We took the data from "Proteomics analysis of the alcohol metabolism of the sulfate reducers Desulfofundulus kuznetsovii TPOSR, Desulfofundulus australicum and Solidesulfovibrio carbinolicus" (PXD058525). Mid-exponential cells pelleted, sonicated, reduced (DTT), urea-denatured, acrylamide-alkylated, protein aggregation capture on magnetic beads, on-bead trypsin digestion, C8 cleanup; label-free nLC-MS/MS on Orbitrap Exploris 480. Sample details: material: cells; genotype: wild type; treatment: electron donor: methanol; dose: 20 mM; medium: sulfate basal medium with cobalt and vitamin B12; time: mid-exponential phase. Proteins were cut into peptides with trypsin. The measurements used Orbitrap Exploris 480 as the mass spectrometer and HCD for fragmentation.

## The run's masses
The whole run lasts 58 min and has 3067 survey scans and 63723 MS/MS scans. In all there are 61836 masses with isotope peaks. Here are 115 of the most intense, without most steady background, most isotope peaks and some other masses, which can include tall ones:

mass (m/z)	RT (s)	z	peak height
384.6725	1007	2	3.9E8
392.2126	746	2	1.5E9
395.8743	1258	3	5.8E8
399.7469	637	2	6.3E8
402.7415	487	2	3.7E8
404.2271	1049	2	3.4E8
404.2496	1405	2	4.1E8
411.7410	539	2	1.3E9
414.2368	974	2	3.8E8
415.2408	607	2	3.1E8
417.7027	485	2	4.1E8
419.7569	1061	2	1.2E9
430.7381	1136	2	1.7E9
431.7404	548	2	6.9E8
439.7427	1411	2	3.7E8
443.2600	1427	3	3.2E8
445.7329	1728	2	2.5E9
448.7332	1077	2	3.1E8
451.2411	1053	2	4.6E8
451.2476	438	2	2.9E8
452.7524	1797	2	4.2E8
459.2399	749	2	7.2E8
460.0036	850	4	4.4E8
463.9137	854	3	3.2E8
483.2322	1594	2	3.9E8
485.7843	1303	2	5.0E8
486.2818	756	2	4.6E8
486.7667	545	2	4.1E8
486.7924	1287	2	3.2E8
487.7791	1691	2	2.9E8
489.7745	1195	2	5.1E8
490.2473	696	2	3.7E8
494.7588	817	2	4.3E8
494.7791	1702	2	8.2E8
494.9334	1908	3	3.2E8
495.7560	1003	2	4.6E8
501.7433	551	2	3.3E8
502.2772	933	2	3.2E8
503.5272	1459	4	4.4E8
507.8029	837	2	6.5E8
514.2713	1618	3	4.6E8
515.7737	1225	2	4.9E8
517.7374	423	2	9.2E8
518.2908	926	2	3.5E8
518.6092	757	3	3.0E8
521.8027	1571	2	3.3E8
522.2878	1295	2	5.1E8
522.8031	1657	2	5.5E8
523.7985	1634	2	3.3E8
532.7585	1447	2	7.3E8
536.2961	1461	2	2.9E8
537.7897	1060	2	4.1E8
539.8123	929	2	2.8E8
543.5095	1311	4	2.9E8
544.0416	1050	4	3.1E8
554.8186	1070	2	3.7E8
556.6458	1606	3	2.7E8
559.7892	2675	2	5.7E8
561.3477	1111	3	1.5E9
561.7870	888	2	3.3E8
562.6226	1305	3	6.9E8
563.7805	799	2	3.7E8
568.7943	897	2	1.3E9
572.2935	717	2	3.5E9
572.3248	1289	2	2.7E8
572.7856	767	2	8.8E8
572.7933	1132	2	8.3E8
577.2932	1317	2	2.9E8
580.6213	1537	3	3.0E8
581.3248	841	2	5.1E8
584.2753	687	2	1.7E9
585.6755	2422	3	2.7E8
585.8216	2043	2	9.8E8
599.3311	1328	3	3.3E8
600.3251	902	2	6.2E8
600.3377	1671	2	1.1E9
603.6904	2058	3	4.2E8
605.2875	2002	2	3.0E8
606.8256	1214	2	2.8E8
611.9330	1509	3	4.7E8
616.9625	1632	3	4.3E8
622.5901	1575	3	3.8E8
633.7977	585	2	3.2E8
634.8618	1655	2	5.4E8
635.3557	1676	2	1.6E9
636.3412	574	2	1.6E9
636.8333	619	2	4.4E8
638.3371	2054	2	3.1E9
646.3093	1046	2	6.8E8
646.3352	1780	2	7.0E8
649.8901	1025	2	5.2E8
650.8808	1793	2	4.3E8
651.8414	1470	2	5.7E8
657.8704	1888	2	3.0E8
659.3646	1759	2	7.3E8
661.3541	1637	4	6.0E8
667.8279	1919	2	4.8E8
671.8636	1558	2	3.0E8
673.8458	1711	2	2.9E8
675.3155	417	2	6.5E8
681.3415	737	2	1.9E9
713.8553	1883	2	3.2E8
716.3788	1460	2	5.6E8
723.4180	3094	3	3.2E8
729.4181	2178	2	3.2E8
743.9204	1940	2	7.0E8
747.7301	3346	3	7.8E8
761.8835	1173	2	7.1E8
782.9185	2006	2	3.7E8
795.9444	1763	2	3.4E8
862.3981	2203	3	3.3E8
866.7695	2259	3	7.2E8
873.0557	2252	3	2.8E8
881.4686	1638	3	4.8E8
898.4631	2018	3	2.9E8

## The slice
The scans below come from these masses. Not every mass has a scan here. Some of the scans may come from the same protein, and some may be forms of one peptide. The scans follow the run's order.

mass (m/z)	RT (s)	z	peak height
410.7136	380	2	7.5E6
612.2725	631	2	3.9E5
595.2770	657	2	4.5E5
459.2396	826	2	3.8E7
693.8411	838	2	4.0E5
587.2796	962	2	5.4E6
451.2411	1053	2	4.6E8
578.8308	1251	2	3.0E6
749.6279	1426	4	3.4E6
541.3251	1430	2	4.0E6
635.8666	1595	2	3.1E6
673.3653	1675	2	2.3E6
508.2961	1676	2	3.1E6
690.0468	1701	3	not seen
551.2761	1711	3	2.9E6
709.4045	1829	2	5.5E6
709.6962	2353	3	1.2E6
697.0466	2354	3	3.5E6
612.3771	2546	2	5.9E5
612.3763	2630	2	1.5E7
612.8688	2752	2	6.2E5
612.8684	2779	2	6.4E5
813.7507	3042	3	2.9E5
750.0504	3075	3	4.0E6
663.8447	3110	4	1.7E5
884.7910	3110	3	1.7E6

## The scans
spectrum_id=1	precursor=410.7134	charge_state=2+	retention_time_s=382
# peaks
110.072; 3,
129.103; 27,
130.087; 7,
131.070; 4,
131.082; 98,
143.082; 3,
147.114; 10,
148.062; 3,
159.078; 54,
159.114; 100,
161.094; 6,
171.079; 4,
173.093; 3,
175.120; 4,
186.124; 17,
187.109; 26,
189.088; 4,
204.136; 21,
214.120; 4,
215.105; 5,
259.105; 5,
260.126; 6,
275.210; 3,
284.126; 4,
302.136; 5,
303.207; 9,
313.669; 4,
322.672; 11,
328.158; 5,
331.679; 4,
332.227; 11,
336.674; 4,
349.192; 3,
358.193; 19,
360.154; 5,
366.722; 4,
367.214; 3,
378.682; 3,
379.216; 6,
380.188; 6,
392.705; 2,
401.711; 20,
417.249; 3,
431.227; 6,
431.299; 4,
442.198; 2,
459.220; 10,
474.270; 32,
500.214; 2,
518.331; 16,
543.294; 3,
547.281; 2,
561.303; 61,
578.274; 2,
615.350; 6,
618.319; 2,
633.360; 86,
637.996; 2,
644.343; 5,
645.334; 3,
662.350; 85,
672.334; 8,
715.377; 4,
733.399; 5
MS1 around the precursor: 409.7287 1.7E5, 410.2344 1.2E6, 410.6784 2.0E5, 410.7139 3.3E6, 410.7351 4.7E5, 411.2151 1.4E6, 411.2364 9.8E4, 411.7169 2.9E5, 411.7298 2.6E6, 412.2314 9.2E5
Sequences that fit:
1) SATSGNVGK | 0.99
Source protein: ATP synthase subunit beta (atpD, A0A4P6I4U9, Solidesulfovibrio carbinolicus)
Assigned peaks: 147.114 y1; 204.136 y2; 303.207 y3; 417.249 y4; 474.270 y5; 561.303 y6; 662.350 y7; 331.679 y7++; 159.078 b2; 260.126 b3; 129.103 y1-H2O; 130.087 y1-NH3; 186.124 y2-H2O; 187.109 y2-NH3; 543.294 y6-H2O; 644.343 y7-H2O; 322.672 y7-H2O++; 715.377 y8-H2O; 358.193 y8-H2O++; 500.214 b6-H2O; 131.082 a2; 401.711 parent-H2O++; 161.094 TS-CO internal; 171.079 TS-H2O internal; 173.093 AT internal; 189.088 TS internal; 214.120 NV internal; 259.105 SGN internal; 360.154 TSGN internal

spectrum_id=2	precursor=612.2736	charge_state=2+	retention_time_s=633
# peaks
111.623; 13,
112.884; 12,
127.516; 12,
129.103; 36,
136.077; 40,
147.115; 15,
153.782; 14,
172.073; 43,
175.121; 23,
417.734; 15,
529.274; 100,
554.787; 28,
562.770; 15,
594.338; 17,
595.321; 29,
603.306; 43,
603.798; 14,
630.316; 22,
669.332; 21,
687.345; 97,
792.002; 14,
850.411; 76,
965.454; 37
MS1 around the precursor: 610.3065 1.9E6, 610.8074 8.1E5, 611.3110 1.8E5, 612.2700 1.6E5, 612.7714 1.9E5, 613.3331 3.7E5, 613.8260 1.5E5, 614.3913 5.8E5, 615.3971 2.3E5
Sequences that fit:
1) GNSDYGTPEQR | 0.99
Source protein: Bacterial toxin 44 domain-containing protein (C3Y92_19430, A0A4P6HPR3, Solidesulfovibrio carbinolicus)
Assigned peaks: 175.121 y1; 529.274 y4; 630.316 y5; 687.345 y6; 850.411 y7; 965.454 y8; 172.073 b2; 669.332 y6-H2O; 136.077 Imm-Y

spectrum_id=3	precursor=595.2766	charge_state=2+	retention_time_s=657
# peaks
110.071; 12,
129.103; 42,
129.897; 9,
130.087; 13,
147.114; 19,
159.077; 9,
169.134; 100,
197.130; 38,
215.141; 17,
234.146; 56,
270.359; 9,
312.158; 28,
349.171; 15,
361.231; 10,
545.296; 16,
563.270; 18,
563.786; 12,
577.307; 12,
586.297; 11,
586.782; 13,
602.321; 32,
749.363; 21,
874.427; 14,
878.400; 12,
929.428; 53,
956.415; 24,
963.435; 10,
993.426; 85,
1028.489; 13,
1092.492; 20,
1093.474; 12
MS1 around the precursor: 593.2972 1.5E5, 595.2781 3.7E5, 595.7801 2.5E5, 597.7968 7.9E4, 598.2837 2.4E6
Sequences that fit:
1) PVDEM(ox)GPVDSK | 0.99
Source protein: ATP synthase subunit beta (atpD, A0A4P6I4U9, Solidesulfovibrio carbinolicus)
Assigned peaks: 147.114 y1; 234.146 y2; 349.171 y3; 545.296 y5; 602.321 y6; 749.363 y7; 878.400 y8; 993.426 y9; 1092.492 y10; 197.130 b2; 312.158 b3; 956.415 b9; 129.103 y1-H2O; 130.087 y1-NH3; 929.428 y9-CH4SO; 169.134 a2

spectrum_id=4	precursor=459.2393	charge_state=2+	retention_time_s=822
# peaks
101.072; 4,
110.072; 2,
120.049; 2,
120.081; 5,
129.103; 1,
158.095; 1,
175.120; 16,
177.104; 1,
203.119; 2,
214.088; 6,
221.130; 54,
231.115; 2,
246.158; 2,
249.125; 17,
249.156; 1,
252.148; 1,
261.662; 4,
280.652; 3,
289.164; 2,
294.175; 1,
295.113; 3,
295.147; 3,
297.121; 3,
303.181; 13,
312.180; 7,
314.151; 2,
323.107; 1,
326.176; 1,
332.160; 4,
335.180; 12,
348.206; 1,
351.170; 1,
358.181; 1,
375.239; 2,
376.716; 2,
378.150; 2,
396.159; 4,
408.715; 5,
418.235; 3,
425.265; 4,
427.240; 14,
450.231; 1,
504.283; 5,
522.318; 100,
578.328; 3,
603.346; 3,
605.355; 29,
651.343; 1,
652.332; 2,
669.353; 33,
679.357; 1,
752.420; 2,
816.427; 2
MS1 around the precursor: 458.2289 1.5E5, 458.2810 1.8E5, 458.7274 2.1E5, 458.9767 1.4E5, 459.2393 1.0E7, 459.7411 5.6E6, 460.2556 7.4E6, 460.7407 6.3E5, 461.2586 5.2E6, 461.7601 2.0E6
Sequences that fit:
1) TFM(ox)PIHR | 0.99
Source protein: ATP synthase subunit beta (atpD, A0A4P6I4U9, Solidesulfovibrio carbinolicus)
Assigned peaks: 175.120 y1; 312.180 y2; 425.265 y3; 522.318 y4; 261.662 y4++; 669.353 y5; 335.180 y5++; 816.427 y6; 408.715 y6++; 249.125 b2; 396.159 b3; 158.095 y1-NH3; 605.355 y5-CH4SO; 652.332 y5-NH3; 303.181 y5-CH4SO++; 752.420 y6-CH4SO; 376.716 y6-CH4SO++; 231.115 b2-H2O; 332.160 b3-CH4SO; 378.150 b3-H2O; 679.357 b6-CH4SO; 221.130 a2; 427.240 parent-CH4SO++; 450.231 parent-H2O++; 295.113 FM(ox) internal; 348.206 PIH internal; 358.181 M(ox)PI internal; 110.072 Imm-H; 120.081 Imm-F

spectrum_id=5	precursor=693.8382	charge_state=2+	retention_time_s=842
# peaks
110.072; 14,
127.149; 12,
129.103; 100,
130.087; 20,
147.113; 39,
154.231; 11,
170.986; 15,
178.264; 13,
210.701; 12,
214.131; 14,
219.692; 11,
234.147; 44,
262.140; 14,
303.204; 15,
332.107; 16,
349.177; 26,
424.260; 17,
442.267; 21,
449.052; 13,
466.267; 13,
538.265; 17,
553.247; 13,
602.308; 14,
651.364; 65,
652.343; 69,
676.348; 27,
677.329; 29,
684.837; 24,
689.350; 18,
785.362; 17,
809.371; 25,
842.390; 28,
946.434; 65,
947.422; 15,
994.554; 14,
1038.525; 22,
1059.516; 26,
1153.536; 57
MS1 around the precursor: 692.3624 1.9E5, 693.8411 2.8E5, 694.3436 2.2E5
Against scan 3, this peptide measures about 197.12 Da heavier. Shared peaks include that scan's y1, y2, y3 and y6. Shifted by that mass: scan 3's b9 to 1153.536 (b11 here).
Sequences that fit:
1) GRPVDEMGPVDSK | 0.99
Source protein: ATP synthase subunit beta (atpD, A0A4P6I4U9, Solidesulfovibrio carbinolicus)
Assigned peaks: 147.113 y1; 234.147 y2; 349.177 y3; 602.308 y6; 214.131 b2; 785.362 b7; 842.390 b8; 1038.525 b10; 1153.536 b11; 129.103 y1-H2O; 130.087 y1-NH3; 684.837 parent-H2O++

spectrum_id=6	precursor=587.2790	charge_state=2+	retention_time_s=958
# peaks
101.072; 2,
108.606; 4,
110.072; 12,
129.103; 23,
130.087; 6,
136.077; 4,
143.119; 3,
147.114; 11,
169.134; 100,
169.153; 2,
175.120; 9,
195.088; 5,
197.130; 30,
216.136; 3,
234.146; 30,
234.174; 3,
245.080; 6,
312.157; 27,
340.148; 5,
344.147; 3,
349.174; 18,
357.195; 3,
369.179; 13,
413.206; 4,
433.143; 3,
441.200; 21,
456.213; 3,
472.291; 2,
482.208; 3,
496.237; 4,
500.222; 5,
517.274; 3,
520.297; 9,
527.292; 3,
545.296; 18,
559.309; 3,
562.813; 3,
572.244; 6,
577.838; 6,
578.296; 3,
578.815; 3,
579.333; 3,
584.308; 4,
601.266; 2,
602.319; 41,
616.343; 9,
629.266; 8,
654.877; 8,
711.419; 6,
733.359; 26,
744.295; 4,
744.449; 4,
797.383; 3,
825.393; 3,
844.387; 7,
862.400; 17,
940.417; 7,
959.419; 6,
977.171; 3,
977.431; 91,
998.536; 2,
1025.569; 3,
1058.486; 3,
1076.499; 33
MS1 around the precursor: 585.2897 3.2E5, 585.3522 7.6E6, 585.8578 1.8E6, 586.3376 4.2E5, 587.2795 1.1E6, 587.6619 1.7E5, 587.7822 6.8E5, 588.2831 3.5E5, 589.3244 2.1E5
Relative to scan 3, this peptide measures about 16.00 Da lighter. The peaks in common include that scan's b2, b3, y1, y2, y3, y5 and y6. Moved by the same mass: that scan's b9 to 940.417, y7 to 733.359, y8 to 862.400, y9 to 977.431, y10 to 1076.499.
Sequences that fit:
1) PVDEMGPVDSK | 0.99
Source protein: ATP synthase subunit beta (atpD, A0A4P6I4U9, Solidesulfovibrio carbinolicus)
Assigned peaks: 147.114 y1; 234.146 y2; 349.174 y3; 545.296 y5; 602.319 y6; 733.359 y7; 862.400 y8; 977.431 y9; 1076.499 y10; 197.130 b2; 312.157 b3; 441.200 b4; 572.244 b5; 629.266 b6; 825.393 b8; 940.417 b9; 129.103 y1-H2O; 130.087 y1-NH3; 216.136 y2-H2O; 584.308 y6-H2O; 844.387 y8-H2O; 959.419 y9-H2O; 1058.486 y10-H2O; 169.134 a2; 413.206 a4; 601.266 a6; 245.080 DE internal; 344.147 VDE internal; 369.179 GPVD internal; 433.143 DEMG internal

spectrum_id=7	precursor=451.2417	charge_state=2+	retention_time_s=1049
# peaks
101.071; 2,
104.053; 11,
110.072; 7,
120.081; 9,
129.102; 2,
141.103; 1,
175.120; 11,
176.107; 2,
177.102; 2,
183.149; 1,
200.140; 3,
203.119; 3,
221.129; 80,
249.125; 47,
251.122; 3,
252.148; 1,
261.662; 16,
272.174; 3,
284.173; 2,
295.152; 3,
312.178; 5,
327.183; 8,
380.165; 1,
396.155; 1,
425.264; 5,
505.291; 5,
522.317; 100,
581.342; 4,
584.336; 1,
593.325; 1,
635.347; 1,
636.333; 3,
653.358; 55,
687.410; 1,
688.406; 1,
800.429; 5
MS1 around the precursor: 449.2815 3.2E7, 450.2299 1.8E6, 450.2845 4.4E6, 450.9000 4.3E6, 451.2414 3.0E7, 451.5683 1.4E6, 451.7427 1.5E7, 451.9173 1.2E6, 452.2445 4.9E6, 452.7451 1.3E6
Relative to scan 4, this peptide measures about 16.00 Da lighter. Shared peaks include scan 4's b2, y1, y2, y3, y4 and y4++. Shifted by that mass, divided by the ion's charge: scan 4's b3 to 380.165, y5 to 653.358, y5++ to 327.183, y6 to 800.429.
Sequences that fit:
1) TFMPIHR | 0.99
Source protein: ATP synthase subunit beta (atpD, A0A4P6I4U9, Solidesulfovibrio carbinolicus)
Assigned peaks: 175.120 y1; 312.178 y2; 425.264 y3; 522.317 y4; 261.662 y4++; 653.358 y5; 327.183 y5++; 800.429 y6; 249.125 b2; 380.165 b3; 295.152 y2-NH3; 505.291 y4-NH3; 636.333 y5-NH3; 221.129 a2; 104.053 Imm-M; 110.072 Imm-H; 120.081 Imm-F

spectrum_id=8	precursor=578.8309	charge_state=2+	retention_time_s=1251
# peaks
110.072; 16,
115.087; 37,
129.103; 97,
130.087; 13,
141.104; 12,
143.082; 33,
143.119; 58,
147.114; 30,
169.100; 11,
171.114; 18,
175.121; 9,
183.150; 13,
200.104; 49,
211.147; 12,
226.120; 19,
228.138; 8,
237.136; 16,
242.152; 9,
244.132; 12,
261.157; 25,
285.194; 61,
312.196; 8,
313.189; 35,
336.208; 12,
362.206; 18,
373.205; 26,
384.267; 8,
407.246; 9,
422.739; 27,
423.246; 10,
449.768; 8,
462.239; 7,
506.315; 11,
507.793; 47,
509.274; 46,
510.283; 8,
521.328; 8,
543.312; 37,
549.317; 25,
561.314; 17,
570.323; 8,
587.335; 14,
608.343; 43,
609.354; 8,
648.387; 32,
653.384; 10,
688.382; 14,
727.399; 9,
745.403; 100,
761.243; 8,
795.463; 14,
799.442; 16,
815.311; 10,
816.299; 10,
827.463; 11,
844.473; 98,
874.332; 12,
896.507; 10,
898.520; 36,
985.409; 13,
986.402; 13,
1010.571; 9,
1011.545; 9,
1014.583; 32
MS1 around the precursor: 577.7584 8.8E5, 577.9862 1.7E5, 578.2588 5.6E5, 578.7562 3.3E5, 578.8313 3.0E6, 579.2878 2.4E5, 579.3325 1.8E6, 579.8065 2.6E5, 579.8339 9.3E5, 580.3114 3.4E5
Sequences that fit:
1) AAGIVHVFTNK | 0.99
Source protein: Bacterial toxin 44 domain-containing protein (C3Y92_19430, A0A4P6HPR3, Solidesulfovibrio carbinolicus)
Assigned peaks: 147.114 y1; 261.157 y2; 362.206 y3; 509.274 y4; 608.343 y5; 745.403 y6; 373.205 y6++; 844.473 y7; 422.739 y7++; 1014.583 y9; 507.793 y9++; 543.312 y10++; 143.082 b2; 200.104 b3; 313.189 b4; 549.317 b6; 648.387 b7; 896.507 b9; 129.103 y1-H2O; 130.087 y1-NH3; 244.132 y2-NH3; 727.399 y6-H2O; 115.087 a2; 285.194 a4; 143.119 GI-CO internal; 171.114 GI internal; 237.136 VH internal; 242.152 AGI internal; 462.239 VFTN internal; 110.072 Imm-H

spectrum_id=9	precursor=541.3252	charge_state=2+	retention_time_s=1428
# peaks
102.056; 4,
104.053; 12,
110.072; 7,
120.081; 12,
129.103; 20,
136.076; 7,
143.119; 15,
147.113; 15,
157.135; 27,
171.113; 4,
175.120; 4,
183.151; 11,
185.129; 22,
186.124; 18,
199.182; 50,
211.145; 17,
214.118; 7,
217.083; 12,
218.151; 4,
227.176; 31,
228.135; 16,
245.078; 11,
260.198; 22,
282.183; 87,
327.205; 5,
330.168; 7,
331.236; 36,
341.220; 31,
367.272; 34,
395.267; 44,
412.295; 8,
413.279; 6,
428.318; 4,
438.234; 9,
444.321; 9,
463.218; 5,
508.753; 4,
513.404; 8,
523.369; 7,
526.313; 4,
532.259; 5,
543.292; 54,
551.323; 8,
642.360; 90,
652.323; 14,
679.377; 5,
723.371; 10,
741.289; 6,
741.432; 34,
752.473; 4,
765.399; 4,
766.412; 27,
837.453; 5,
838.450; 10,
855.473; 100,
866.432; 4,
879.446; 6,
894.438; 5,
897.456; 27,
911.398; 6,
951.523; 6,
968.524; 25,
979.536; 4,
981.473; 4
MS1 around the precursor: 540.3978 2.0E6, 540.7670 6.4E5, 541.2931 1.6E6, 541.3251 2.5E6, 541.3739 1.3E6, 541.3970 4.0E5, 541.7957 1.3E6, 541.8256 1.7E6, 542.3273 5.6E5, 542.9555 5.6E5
Sequences that fit:
1) ILNVVGRPVD | 0.99
Source protein: ATP synthase subunit beta (atpD, A0A4P6I4U9, Solidesulfovibrio carbinolicus)
Assigned peaks: 330.168 y3; 543.292 y5; 642.360 y6; 741.432 y7; 855.473 y8; 227.176 b2; 341.220 b3; 838.450 y8-NH3; 951.523 y9-NH3; 199.182 a2; 327.205 LNV internal

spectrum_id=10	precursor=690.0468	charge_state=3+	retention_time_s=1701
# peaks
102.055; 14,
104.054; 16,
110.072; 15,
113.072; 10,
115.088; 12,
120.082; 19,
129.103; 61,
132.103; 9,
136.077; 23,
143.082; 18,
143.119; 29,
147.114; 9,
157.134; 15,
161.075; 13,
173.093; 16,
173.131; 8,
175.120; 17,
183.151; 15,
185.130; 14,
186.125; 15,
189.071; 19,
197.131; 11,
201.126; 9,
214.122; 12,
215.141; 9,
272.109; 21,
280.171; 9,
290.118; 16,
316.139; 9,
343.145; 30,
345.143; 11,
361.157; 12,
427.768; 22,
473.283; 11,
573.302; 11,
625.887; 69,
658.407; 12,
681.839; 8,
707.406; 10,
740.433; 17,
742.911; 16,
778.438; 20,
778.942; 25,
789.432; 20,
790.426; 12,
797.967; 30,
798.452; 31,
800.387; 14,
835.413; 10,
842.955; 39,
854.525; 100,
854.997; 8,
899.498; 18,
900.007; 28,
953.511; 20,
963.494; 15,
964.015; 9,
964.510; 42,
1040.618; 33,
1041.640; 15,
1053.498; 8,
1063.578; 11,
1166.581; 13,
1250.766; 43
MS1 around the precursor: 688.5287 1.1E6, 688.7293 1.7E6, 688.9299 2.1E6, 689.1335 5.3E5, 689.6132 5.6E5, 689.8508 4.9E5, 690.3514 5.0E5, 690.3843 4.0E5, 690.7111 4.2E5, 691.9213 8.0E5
Sequences that fit:
1) GMTAIDTGAPISVPVGKGALGR | 0.90
Source protein: ATP synthase subunit beta (atpD, A0A4P6I4U9, Solidesulfovibrio carbinolicus)
Assigned peaks: 175.120 y1; 473.283 y5; 658.407 y7; 854.525 y9; 427.768 y9++; 1040.618 y11; 1250.766 y13; 625.887 y13++; 740.433 y16++; 797.967 y17++; 189.071 b2; 290.118 b3; 361.157 b4; 272.109 b3-H2O; 343.145 b4-H2O; 789.432 b17-H2O++; 161.075 a2; 345.143 DTGA internal; 104.054 Imm-M

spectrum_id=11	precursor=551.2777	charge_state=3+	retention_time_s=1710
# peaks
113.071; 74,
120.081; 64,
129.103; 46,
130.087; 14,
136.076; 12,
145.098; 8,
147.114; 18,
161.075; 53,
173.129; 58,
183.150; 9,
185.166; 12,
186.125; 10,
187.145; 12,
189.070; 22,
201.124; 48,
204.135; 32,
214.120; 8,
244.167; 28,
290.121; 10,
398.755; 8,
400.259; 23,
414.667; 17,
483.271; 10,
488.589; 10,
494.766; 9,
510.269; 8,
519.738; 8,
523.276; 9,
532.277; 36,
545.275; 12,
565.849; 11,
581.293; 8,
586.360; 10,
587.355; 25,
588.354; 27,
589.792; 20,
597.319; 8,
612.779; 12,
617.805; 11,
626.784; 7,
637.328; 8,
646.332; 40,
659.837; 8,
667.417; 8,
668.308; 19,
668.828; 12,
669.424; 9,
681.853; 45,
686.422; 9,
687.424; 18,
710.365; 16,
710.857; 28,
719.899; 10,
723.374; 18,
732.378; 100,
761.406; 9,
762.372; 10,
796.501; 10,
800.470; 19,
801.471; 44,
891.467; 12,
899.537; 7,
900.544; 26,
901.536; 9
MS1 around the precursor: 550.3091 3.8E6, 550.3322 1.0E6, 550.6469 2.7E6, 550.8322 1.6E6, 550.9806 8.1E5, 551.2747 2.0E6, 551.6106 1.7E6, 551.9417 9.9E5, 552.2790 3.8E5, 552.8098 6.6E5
Sequences that fit:
1) GMTAIDTGAPISVPVGK, carrying a calcium ion in place of two protons (+37.947 Da) at an undetermined site | 0.90
Source protein: ATP synthase subunit beta (atpD, A0A4P6I4U9, Solidesulfovibrio carbinolicus)
Assigned peaks: 147.114 y1; 204.135 y2; 400.259 y4; 586.360 y6; 796.501 y8; 398.755 y8++; 589.792 y12++; 646.332 y13++; 681.853 y14++; 732.378 y15++; 488.589 y15+++; 189.070 b2; 290.121 b3; 129.103 y1-H2O; 130.087 y1-NH3; 186.125 y2-H2O; 637.328 y13-H2O++; 723.374 y15-H2O++; 161.075 a2; 545.275 parent-H2O+++

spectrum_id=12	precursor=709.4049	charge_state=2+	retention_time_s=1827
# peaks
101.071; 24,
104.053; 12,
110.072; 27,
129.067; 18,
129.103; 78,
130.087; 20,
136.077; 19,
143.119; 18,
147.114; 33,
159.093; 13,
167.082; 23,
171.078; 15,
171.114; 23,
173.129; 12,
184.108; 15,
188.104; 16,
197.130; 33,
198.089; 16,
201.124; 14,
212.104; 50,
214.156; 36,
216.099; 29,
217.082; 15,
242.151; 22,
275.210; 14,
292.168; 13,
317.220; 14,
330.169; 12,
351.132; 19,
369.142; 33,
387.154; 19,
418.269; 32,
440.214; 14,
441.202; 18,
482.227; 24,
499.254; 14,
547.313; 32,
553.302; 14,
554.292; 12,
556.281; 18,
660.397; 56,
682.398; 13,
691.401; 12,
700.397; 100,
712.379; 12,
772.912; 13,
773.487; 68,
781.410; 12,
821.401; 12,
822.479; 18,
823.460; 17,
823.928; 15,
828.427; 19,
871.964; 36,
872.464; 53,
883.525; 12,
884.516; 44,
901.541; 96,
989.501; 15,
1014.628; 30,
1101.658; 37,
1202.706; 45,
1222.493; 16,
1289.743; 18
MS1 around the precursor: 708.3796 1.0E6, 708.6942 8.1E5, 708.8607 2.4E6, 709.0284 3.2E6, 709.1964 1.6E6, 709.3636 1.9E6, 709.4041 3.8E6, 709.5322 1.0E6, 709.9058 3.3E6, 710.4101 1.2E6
Sequences that fit:
1) QSTSIQLLETGIK | 0.99
Source protein: ATP synthase subunit beta (atpD, A0A4P6I4U9, Solidesulfovibrio carbinolicus)
Assigned peaks: 147.114 y1; 317.220 y3; 418.269 y4; 547.313 y5; 660.397 y6; 773.487 y7; 901.541 y8; 1014.628 y9; 1101.658 y10; 1202.706 y11; 1289.743 y12; 216.099 b2; 129.103 y1-H2O; 130.087 y1-NH3; 883.525 y8-H2O; 884.516 y8-NH3; 198.089 b2-H2O; 387.154 b4-NH3; 499.254 b5-H2O; 101.071 a1; 188.104 a2; 700.397 parent-H2O++; 143.119 GI-CO internal; 171.114 GI internal; 173.129 SI-CO internal; 201.124 SI internal; 214.156 IQ-CO internal; 242.151 IQ internal

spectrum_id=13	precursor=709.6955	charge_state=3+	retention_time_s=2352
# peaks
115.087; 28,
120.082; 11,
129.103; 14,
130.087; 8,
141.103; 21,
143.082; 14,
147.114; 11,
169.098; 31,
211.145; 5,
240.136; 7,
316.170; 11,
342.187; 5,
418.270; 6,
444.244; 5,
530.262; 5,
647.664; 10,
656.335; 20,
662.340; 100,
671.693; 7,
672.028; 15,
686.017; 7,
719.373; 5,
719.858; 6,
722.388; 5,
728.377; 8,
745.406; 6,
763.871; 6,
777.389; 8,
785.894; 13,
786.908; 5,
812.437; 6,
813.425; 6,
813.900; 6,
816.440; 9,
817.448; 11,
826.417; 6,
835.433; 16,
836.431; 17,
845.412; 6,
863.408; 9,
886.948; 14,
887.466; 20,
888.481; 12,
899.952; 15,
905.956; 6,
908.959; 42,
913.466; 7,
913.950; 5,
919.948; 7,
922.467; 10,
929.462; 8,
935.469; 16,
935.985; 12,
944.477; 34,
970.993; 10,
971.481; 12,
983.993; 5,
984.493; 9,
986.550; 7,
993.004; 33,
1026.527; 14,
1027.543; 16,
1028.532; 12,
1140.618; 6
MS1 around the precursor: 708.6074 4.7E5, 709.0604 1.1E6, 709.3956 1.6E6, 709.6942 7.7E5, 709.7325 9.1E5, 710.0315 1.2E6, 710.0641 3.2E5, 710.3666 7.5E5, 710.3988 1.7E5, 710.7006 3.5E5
Sequences that fit:
1) AAPAFVDQSTSIQLLETGIK, carrying a calcium ion in place of two protons (+37.947 Da) at an undetermined site | 0.40
2) something else | 0.60
Source protein: ATP synthase subunit beta (atpD, A0A4P6I4U9, Solidesulfovibrio carbinolicus), if the peptide is right
Assigned peaks: 147.114 y1; 418.270 y4; 728.377 y13++; 785.894 y14++; 835.433 y15++; 908.959 y16++; 944.477 y17++; 993.004 y18++; 662.340 y18+++; 1028.532 y19++; 686.017 y19+++; 143.082 b2; 240.136 b3; 129.103 y1-H2O; 130.087 y1-NH3; 922.467 y8-NH3; 719.373 y13-H2O++; 719.858 y13-NH3++; 826.417 y15-H2O++; 899.952 y16-H2O++; 935.469 y17-H2O++; 983.993 y18-H2O++; 984.493 y18-NH3++; 115.087 a2; 316.170 PAF internal; 530.262 PAFVD internal; 120.082 Imm-F

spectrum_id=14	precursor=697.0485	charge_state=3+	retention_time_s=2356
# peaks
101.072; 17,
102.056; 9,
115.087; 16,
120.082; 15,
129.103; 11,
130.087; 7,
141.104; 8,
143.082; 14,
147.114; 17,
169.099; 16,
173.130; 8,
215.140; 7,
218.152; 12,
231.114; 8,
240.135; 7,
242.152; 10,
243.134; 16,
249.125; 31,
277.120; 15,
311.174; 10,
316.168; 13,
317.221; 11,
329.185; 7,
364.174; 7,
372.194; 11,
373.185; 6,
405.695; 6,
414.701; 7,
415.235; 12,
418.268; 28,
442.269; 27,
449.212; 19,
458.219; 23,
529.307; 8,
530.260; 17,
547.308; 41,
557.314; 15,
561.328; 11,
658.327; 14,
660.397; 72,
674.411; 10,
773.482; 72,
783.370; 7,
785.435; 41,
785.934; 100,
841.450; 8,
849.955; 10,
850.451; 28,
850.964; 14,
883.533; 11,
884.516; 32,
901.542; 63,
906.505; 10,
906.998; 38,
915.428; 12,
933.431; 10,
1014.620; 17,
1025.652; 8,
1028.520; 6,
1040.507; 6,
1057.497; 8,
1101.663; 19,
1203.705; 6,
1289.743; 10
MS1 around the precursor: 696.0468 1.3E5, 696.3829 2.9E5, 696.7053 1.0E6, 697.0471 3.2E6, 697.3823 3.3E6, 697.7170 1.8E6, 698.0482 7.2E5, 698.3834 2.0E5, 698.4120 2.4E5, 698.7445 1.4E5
Compared with scan 12, this peptide measures about 671.33 Da heavier. Shared peaks include that scan's y4, y5, y6, y7, y8, y9, y10 and y12.
Sequences that fit:
1) AAPAFVDQSTSIQLLETGIK | 0.99
Source protein: ATP synthase subunit beta (atpD, A0A4P6I4U9, Solidesulfovibrio carbinolicus)
Assigned peaks: 147.114 y1; 317.221 y3; 418.268 y4; 547.308 y5; 660.397 y6; 773.482 y7; 901.542 y8; 1014.620 y9; 1101.663 y10; 1289.743 y12; 143.082 b2; 240.135 b3; 311.174 b4; 557.314 b6; 129.103 y1-H2O; 130.087 y1-NH3; 529.307 y5-H2O; 883.533 y8-H2O; 884.516 y8-NH3; 442.269 y8-H2O++; 783.370 b8-NH3; 1057.497 b11-H2O; 115.087 a2; 141.104 AP-CO internal; 169.099 AP internal; 215.140 LE-CO internal; 242.152 IQ internal; 243.134 LE internal; 316.168 PAF internal; 329.185 SIQ internal; 415.235 PAFV internal; 658.327 PAFVDQ internal; 101.072 Imm-Q; 102.056 Imm-E; 120.082 Imm-F

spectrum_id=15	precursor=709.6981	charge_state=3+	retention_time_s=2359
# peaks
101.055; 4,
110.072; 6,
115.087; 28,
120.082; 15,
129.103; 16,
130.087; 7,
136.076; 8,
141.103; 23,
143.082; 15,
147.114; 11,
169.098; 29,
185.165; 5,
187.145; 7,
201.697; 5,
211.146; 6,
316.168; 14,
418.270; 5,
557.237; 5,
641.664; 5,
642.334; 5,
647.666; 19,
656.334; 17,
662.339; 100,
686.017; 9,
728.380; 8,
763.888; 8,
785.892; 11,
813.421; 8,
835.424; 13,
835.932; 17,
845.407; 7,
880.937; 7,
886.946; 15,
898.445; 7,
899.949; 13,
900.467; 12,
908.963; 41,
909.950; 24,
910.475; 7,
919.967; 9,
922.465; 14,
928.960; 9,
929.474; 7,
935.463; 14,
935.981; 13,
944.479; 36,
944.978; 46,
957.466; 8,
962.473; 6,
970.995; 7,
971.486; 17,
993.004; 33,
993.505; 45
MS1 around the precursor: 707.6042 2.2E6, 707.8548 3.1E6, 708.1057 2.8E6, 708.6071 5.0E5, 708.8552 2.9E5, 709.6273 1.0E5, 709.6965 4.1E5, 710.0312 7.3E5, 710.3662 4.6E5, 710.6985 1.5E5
Sequences that fit:
1) AAPAFVDQSTSIQLLETGIK, carrying a calcium ion in place of two protons (+37.947 Da) at an undetermined site | 0.40
2) something else | 0.60
Source protein: ATP synthase subunit beta (atpD, A0A4P6I4U9, Solidesulfovibrio carbinolicus), if the peptide is right
Assigned peaks: 147.114 y1; 418.270 y4; 728.380 y13++; 785.892 y14++; 835.424 y15++; 908.963 y16++; 944.479 y17++; 993.004 y18++; 662.339 y18+++; 686.017 y19+++; 143.082 b2; 129.103 y1-H2O; 130.087 y1-NH3; 922.465 y8-NH3; 899.949 y16-H2O++; 935.463 y17-H2O++; 115.087 a2; 316.168 PAF internal; 120.082 Imm-F; 835.932 y15++ iso1; 944.978 y17++ iso1; 993.505 y18++ iso1

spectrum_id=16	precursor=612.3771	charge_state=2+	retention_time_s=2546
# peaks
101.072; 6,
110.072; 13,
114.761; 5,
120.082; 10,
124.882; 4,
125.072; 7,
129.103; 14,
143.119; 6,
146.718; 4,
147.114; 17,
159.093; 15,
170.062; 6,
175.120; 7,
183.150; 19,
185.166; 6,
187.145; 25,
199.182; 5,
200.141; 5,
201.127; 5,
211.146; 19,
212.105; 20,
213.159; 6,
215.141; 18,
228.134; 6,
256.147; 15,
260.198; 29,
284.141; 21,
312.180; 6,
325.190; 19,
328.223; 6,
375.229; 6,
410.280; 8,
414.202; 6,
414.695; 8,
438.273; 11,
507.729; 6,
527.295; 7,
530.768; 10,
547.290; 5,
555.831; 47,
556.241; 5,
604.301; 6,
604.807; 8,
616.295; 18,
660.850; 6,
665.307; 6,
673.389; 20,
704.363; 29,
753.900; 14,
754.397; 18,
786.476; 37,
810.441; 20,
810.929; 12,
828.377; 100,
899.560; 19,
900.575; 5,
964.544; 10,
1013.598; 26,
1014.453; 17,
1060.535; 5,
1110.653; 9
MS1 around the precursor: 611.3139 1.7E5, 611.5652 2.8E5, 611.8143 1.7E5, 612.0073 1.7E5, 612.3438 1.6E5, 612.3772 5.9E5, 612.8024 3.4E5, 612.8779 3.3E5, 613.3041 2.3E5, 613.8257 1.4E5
Sequences that fit:
1) LPNILNALDIK | 0.99
Source protein: ATP synthase subunit beta (atpD, A0A4P6I4U9, Solidesulfovibrio carbinolicus)
Assigned peaks: 147.114 y1; 260.198 y2; 375.229 y3; 673.389 y6; 786.476 y7; 899.560 y8; 1013.598 y9; 1110.653 y10; 555.831 y10++; 211.146 b2; 325.190 b3; 438.273 b4; 964.544 b9; 129.103 y1-H2O; 183.150 a2; 410.280 a4; 414.202 NALD internal

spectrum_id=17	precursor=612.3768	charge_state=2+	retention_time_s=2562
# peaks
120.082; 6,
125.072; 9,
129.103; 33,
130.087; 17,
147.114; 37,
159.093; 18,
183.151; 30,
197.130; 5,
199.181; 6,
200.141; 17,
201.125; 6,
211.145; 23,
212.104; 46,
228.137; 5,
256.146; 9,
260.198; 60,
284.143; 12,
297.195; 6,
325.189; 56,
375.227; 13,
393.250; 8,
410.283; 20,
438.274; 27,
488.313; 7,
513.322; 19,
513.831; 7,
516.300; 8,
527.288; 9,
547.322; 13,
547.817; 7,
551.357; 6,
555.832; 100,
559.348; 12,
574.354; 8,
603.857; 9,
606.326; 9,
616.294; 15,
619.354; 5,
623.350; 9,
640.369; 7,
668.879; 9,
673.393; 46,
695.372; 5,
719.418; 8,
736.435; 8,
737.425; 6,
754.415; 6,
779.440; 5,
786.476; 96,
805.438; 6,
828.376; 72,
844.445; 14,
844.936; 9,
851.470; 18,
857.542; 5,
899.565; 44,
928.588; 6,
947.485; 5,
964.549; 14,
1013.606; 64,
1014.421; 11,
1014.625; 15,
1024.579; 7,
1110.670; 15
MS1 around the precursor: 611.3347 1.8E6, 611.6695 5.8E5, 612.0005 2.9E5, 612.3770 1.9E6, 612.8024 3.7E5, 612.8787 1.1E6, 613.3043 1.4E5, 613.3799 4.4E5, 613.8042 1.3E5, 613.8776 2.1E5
The same precursor as scan 16 and at about the same time. The peaks in common include that scan's y1, y2, y3, y6, y7, y8, y9 and y10++.
Sequences that fit:
1) LPNILNALDIK | 0.99
Source protein: ATP synthase subunit beta (atpD, A0A4P6I4U9, Solidesulfovibrio carbinolicus)
Assigned peaks: 147.114 y1; 260.198 y2; 375.227 y3; 488.313 y4; 559.348 y5; 673.393 y6; 786.476 y7; 899.565 y8; 1013.606 y9; 555.832 y10++; 211.145 b2; 325.189 b3; 438.274 b4; 551.357 b5; 736.435 b7; 964.549 b9; 129.103 y1-H2O; 130.087 y1-NH3; 547.322 y10-NH3++; 719.418 b7-NH3; 183.151 a2; 297.195 a3; 603.857 parent-NH3++; 200.141 NI-CO internal; 212.104 PN internal; 228.137 NI internal; 623.350 PNILNA internal

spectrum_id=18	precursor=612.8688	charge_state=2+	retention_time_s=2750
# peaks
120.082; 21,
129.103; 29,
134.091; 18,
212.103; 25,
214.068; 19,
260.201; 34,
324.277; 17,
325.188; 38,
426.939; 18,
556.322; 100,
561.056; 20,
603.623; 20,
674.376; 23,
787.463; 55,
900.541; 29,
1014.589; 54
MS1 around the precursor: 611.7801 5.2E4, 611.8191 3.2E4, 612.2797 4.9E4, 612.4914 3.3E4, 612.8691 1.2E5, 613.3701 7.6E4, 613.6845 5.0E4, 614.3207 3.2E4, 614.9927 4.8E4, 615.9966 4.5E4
Compared with scan 16, the neutral mass is about 0.98 Da heavier. Shared peaks include that scan's b3 and y2. Moved by the same mass, divided by the ion's charge: scan 16's y6 to 674.376, y7 to 787.463, y8 to 900.541, y9 to 1014.589, y10++ to 556.322.
Sequences that fit:
1) LPNILN(deam)ALDIK | 0.90
Source protein: ATP synthase subunit beta (atpD, A0A4P6I4U9, Solidesulfovibrio carbinolicus)
Assigned peaks: 260.201 y2; 674.376 y6; 787.463 y7; 900.541 y8; 1014.589 y9; 556.322 y10++; 325.188 b3; 129.103 y1-H2O; 212.103 PN internal

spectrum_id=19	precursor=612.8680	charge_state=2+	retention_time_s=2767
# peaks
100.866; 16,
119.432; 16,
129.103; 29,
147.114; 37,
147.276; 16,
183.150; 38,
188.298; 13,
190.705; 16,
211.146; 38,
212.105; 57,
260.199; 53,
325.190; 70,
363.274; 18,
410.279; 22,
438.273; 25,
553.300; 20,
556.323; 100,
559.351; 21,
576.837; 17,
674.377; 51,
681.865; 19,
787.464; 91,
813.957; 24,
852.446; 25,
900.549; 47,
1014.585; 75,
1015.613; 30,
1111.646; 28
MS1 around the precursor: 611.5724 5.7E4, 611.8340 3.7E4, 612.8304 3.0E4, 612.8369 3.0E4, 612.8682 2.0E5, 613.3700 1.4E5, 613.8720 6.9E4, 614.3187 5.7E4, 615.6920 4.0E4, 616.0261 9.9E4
Same precursor as scan 18 and at about the same time. Shared peaks include that scan's b3, y2, y6, y7, y8, y9 and y10++.
Sequences that fit:
1) LPNILN(deam)ALDIK | 0.99
Source protein: ATP synthase subunit beta (atpD, A0A4P6I4U9, Solidesulfovibrio carbinolicus)
Assigned peaks: 147.114 y1; 260.199 y2; 559.351 y5; 674.377 y6; 787.464 y7; 900.549 y8; 1014.585 y9; 1111.646 y10; 556.323 y10++; 211.146 b2; 325.190 b3; 438.273 b4; 129.103 y1-H2O; 183.150 a2; 410.279 a4; 212.105 PN internal; 553.300 PNILN(deam) internal

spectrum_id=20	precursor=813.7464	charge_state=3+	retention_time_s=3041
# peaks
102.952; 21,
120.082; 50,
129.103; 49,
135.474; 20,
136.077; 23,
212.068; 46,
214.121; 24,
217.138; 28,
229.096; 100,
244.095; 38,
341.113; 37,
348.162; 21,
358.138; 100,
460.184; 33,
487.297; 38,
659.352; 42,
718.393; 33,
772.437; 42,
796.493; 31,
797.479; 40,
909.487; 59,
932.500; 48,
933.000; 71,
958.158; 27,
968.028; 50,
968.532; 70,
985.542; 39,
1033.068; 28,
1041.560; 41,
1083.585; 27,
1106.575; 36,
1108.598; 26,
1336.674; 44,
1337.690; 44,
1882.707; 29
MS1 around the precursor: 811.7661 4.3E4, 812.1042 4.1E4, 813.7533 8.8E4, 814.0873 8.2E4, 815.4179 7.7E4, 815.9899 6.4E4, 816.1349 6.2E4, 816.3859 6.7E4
Sequences that fit:
1) NNEFATDLVVEVAQHLGDNVVR | 0.90
Source protein: ATP synthase subunit beta (atpD, A0A4P6I4U9, Solidesulfovibrio carbinolicus)
Assigned peaks: 487.297 y4; 659.352 y6; 772.437 y7; 909.487 y8; 1108.598 y10; 718.393 y13++; 932.500 y17++; 968.028 y18++; 1041.560 y19++; 229.096 b2; 358.138 b3; 212.068 b2-NH3; 341.113 b3-NH3; 214.121 NV internal; 244.095 NE internal; 120.082 Imm-F; 933.000 y17++ iso1; 968.532 y18++ iso1

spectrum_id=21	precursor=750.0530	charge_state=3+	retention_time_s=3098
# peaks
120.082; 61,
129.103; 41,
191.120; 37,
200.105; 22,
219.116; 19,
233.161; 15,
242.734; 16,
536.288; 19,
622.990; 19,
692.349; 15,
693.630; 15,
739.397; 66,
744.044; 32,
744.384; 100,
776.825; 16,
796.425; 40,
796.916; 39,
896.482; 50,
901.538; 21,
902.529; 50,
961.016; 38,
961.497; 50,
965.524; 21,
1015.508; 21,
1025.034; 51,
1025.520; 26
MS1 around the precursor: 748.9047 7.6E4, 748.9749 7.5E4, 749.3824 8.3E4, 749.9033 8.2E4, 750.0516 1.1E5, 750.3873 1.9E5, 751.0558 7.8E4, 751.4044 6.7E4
Sequences that fit:
1) QAQESLNPFWFIEMVRPR | 0.60
2) something else | 0.40
Source protein: Bacterial toxin 44 domain-containing protein (C3Y92_19430, A0A4P6HPR3, Solidesulfovibrio carbinolicus), if the peptide is right
Assigned peaks: 739.397 y11++; 796.425 y12++; 896.482 y14++; 1025.034 y16++; 200.105 b2; 744.384 parent-NH3+++; 120.082 Imm-F

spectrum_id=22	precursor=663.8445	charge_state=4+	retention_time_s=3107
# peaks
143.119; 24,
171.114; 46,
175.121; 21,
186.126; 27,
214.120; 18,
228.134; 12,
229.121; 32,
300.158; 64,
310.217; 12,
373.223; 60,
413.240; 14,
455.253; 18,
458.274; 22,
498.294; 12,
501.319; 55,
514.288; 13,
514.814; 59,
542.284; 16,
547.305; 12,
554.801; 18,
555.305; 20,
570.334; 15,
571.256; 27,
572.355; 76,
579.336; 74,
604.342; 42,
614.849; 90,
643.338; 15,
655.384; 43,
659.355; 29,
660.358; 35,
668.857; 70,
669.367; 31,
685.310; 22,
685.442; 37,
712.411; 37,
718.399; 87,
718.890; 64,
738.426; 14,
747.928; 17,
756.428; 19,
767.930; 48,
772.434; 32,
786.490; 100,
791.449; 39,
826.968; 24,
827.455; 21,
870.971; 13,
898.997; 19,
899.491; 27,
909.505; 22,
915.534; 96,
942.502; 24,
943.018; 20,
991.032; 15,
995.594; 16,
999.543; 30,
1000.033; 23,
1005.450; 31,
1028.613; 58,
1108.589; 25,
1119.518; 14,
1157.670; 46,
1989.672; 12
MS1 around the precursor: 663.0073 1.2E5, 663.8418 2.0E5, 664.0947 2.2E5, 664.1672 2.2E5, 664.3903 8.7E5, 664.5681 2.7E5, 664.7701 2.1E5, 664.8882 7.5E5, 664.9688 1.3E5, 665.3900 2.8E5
Against scan 20, this peptide measures about 213.13 Da heavier. The peaks in common include scan 20's y6, y7, y8, y10 and y13++. Moved by the same mass: scan 20's b3 to 571.256 (b5 here).
Sequences that fit:
1) NVNNEFATDLVVEVAQHLGDNVVR | 0.90
Source protein: ATP synthase subunit beta (atpD, A0A4P6I4U9, Solidesulfovibrio carbinolicus)
Assigned peaks: 175.121 y1; 659.355 y6; 772.434 y7; 909.505 y8; 455.253 y8++; 1108.589 y10; 554.801 y10++; 604.342 y11++; 668.857 y12++; 718.399 y13++; 767.930 y14++; 214.120 b2; 571.256 b5; 1005.450 b9; 660.358 y12-NH3++; 186.126 a2; 300.158 EVA internal; 555.305 y10++ iso1

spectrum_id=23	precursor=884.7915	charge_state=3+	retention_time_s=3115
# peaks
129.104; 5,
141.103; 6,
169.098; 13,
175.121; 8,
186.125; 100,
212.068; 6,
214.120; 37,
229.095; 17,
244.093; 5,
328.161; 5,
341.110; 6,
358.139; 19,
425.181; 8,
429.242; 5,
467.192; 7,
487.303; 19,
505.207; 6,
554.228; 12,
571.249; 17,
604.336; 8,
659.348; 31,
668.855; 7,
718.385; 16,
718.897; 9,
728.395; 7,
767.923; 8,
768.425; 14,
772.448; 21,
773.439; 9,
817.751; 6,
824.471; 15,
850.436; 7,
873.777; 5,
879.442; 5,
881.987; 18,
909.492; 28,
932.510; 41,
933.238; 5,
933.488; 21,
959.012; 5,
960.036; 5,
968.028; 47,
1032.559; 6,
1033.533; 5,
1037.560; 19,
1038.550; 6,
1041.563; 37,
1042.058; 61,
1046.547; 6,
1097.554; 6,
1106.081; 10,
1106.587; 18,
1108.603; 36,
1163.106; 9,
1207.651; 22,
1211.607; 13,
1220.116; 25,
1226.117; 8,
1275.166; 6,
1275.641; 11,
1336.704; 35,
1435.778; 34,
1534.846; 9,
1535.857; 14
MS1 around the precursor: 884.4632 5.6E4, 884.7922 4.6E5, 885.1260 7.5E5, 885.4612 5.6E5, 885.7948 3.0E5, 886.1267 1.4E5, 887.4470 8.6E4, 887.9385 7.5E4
Same neutral mass as scan 22, at another charge and at about the same time. Shared peaks include scan 22's y6, y7, y8, y10, y11++, y12++, y13++ and y14++.
Sequences that fit:
1) NVNNEFATDLVVEVAQHLGDNVVR | 0.99
Source protein: ATP synthase subunit beta (atpD, A0A4P6I4U9, Solidesulfovibrio carbinolicus)
Assigned peaks: 175.121 y1; 487.303 y4; 659.348 y6; 772.448 y7; 909.492 y8; 1037.560 y9; 1108.603 y10; 1207.651 y11; 604.336 y11++; 1336.704 y12; 668.855 y12++; 1435.778 y13; 718.385 y13++; 1534.846 y14; 767.923 y14++; 824.471 y15++; 881.987 y16++; 932.510 y17++; 968.028 y18++; 1041.563 y19++; 1106.081 y20++; 1163.106 y21++; 1220.116 y22++; 214.120 b2; 328.161 b3; 571.249 b5; 959.012 y18-H2O++; 1032.559 y19-H2O++; 1097.554 y20-NH3++; 1211.607 y22-NH3++; 425.181 b4-NH3; 554.228 b5-NH3; 186.125 a2; 229.095 NN internal; 244.093 NE internal; 358.139 NNE internal; 505.207 NNEF internal; 768.425 y14++ iso1; 1042.058 y19++ iso1; 1106.587 y20++ iso1; 1535.857 y14 iso1

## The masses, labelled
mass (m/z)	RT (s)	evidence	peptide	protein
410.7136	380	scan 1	SATSGNVGK	atpD
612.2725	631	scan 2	GNSDYGTPEQR	Bacterial toxin 44 domain-containing protein (A0A4P6HPR3)
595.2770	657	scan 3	PVDEM(ox)GPVDSK	atpD
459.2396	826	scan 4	TFM(ox)PIHR	atpD
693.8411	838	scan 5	GRPVDEMGPVDSK	atpD
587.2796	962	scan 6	PVDEMGPVDSK	atpD
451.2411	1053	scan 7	TFMPIHR	atpD
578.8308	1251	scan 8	AAGIVHVFTNK	Bacterial toxin 44 domain-containing protein (A0A4P6HPR3)
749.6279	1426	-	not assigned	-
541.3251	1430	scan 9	ILNVVGRPVD	atpD
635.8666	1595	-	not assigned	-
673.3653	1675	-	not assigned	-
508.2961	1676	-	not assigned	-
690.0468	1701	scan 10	GMTAIDTGAPISVPVGKGALGR	atpD
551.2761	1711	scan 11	GMTAIDTGAPISVPVGK, carrying a calcium ion in place of two protons (+37.947 Da) at an undetermined site	atpD
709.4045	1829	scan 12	QSTSIQLLETGIK	atpD
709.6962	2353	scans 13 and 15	AAPAFVDQSTSIQLLETGIK + a calcium ion in place of two protons (+37.947 Da) (site open) (only a guess)	atpD, if the peptide is right
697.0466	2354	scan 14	AAPAFVDQSTSIQLLETGIK	atpD
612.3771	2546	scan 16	LPNILNALDIK	atpD
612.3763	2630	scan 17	LPNILNALDIK	atpD
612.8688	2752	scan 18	LPNILN(deam)ALDIK	atpD
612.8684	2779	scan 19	LPNILN(deam)ALDIK	atpD
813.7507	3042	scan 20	NNEFATDLVVEVAQHLGDNVVR	atpD
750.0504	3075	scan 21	QAQESLNPFWFIEMVRPR (uncertain)	Bacterial toxin 44 domain-containing protein (A0A4P6HPR3), if the peptide is right
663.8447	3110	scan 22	NVNNEFATDLVVEVAQHLGDNVVR	atpD
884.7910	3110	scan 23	NVNNEFATDLVVEVAQHLGDNVVR	atpD

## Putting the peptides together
- Scans 1, 3, 4, 5, 6, 7, 9, 10, 11, 12, 14, 16, 17, 18, 19, 20, 22 and 23: 12 peptides of ATP synthase subunit beta (atpD, A0A4P6I4U9, Solidesulfovibrio carbinolicus). These scans cover residues 2-10, 28-62 and 75-141 of its 470 residues. Scans 13 and 15 may belong here too.
- Scans 2 and 8: 2 peptides of Bacterial toxin 44 domain-containing protein (C3Y92_19430, A0A4P6HPR3, Solidesulfovibrio carbinolicus). These scans cover residues 15-25 and 145-155 of its 245 residues. Scan 21 may belong here too.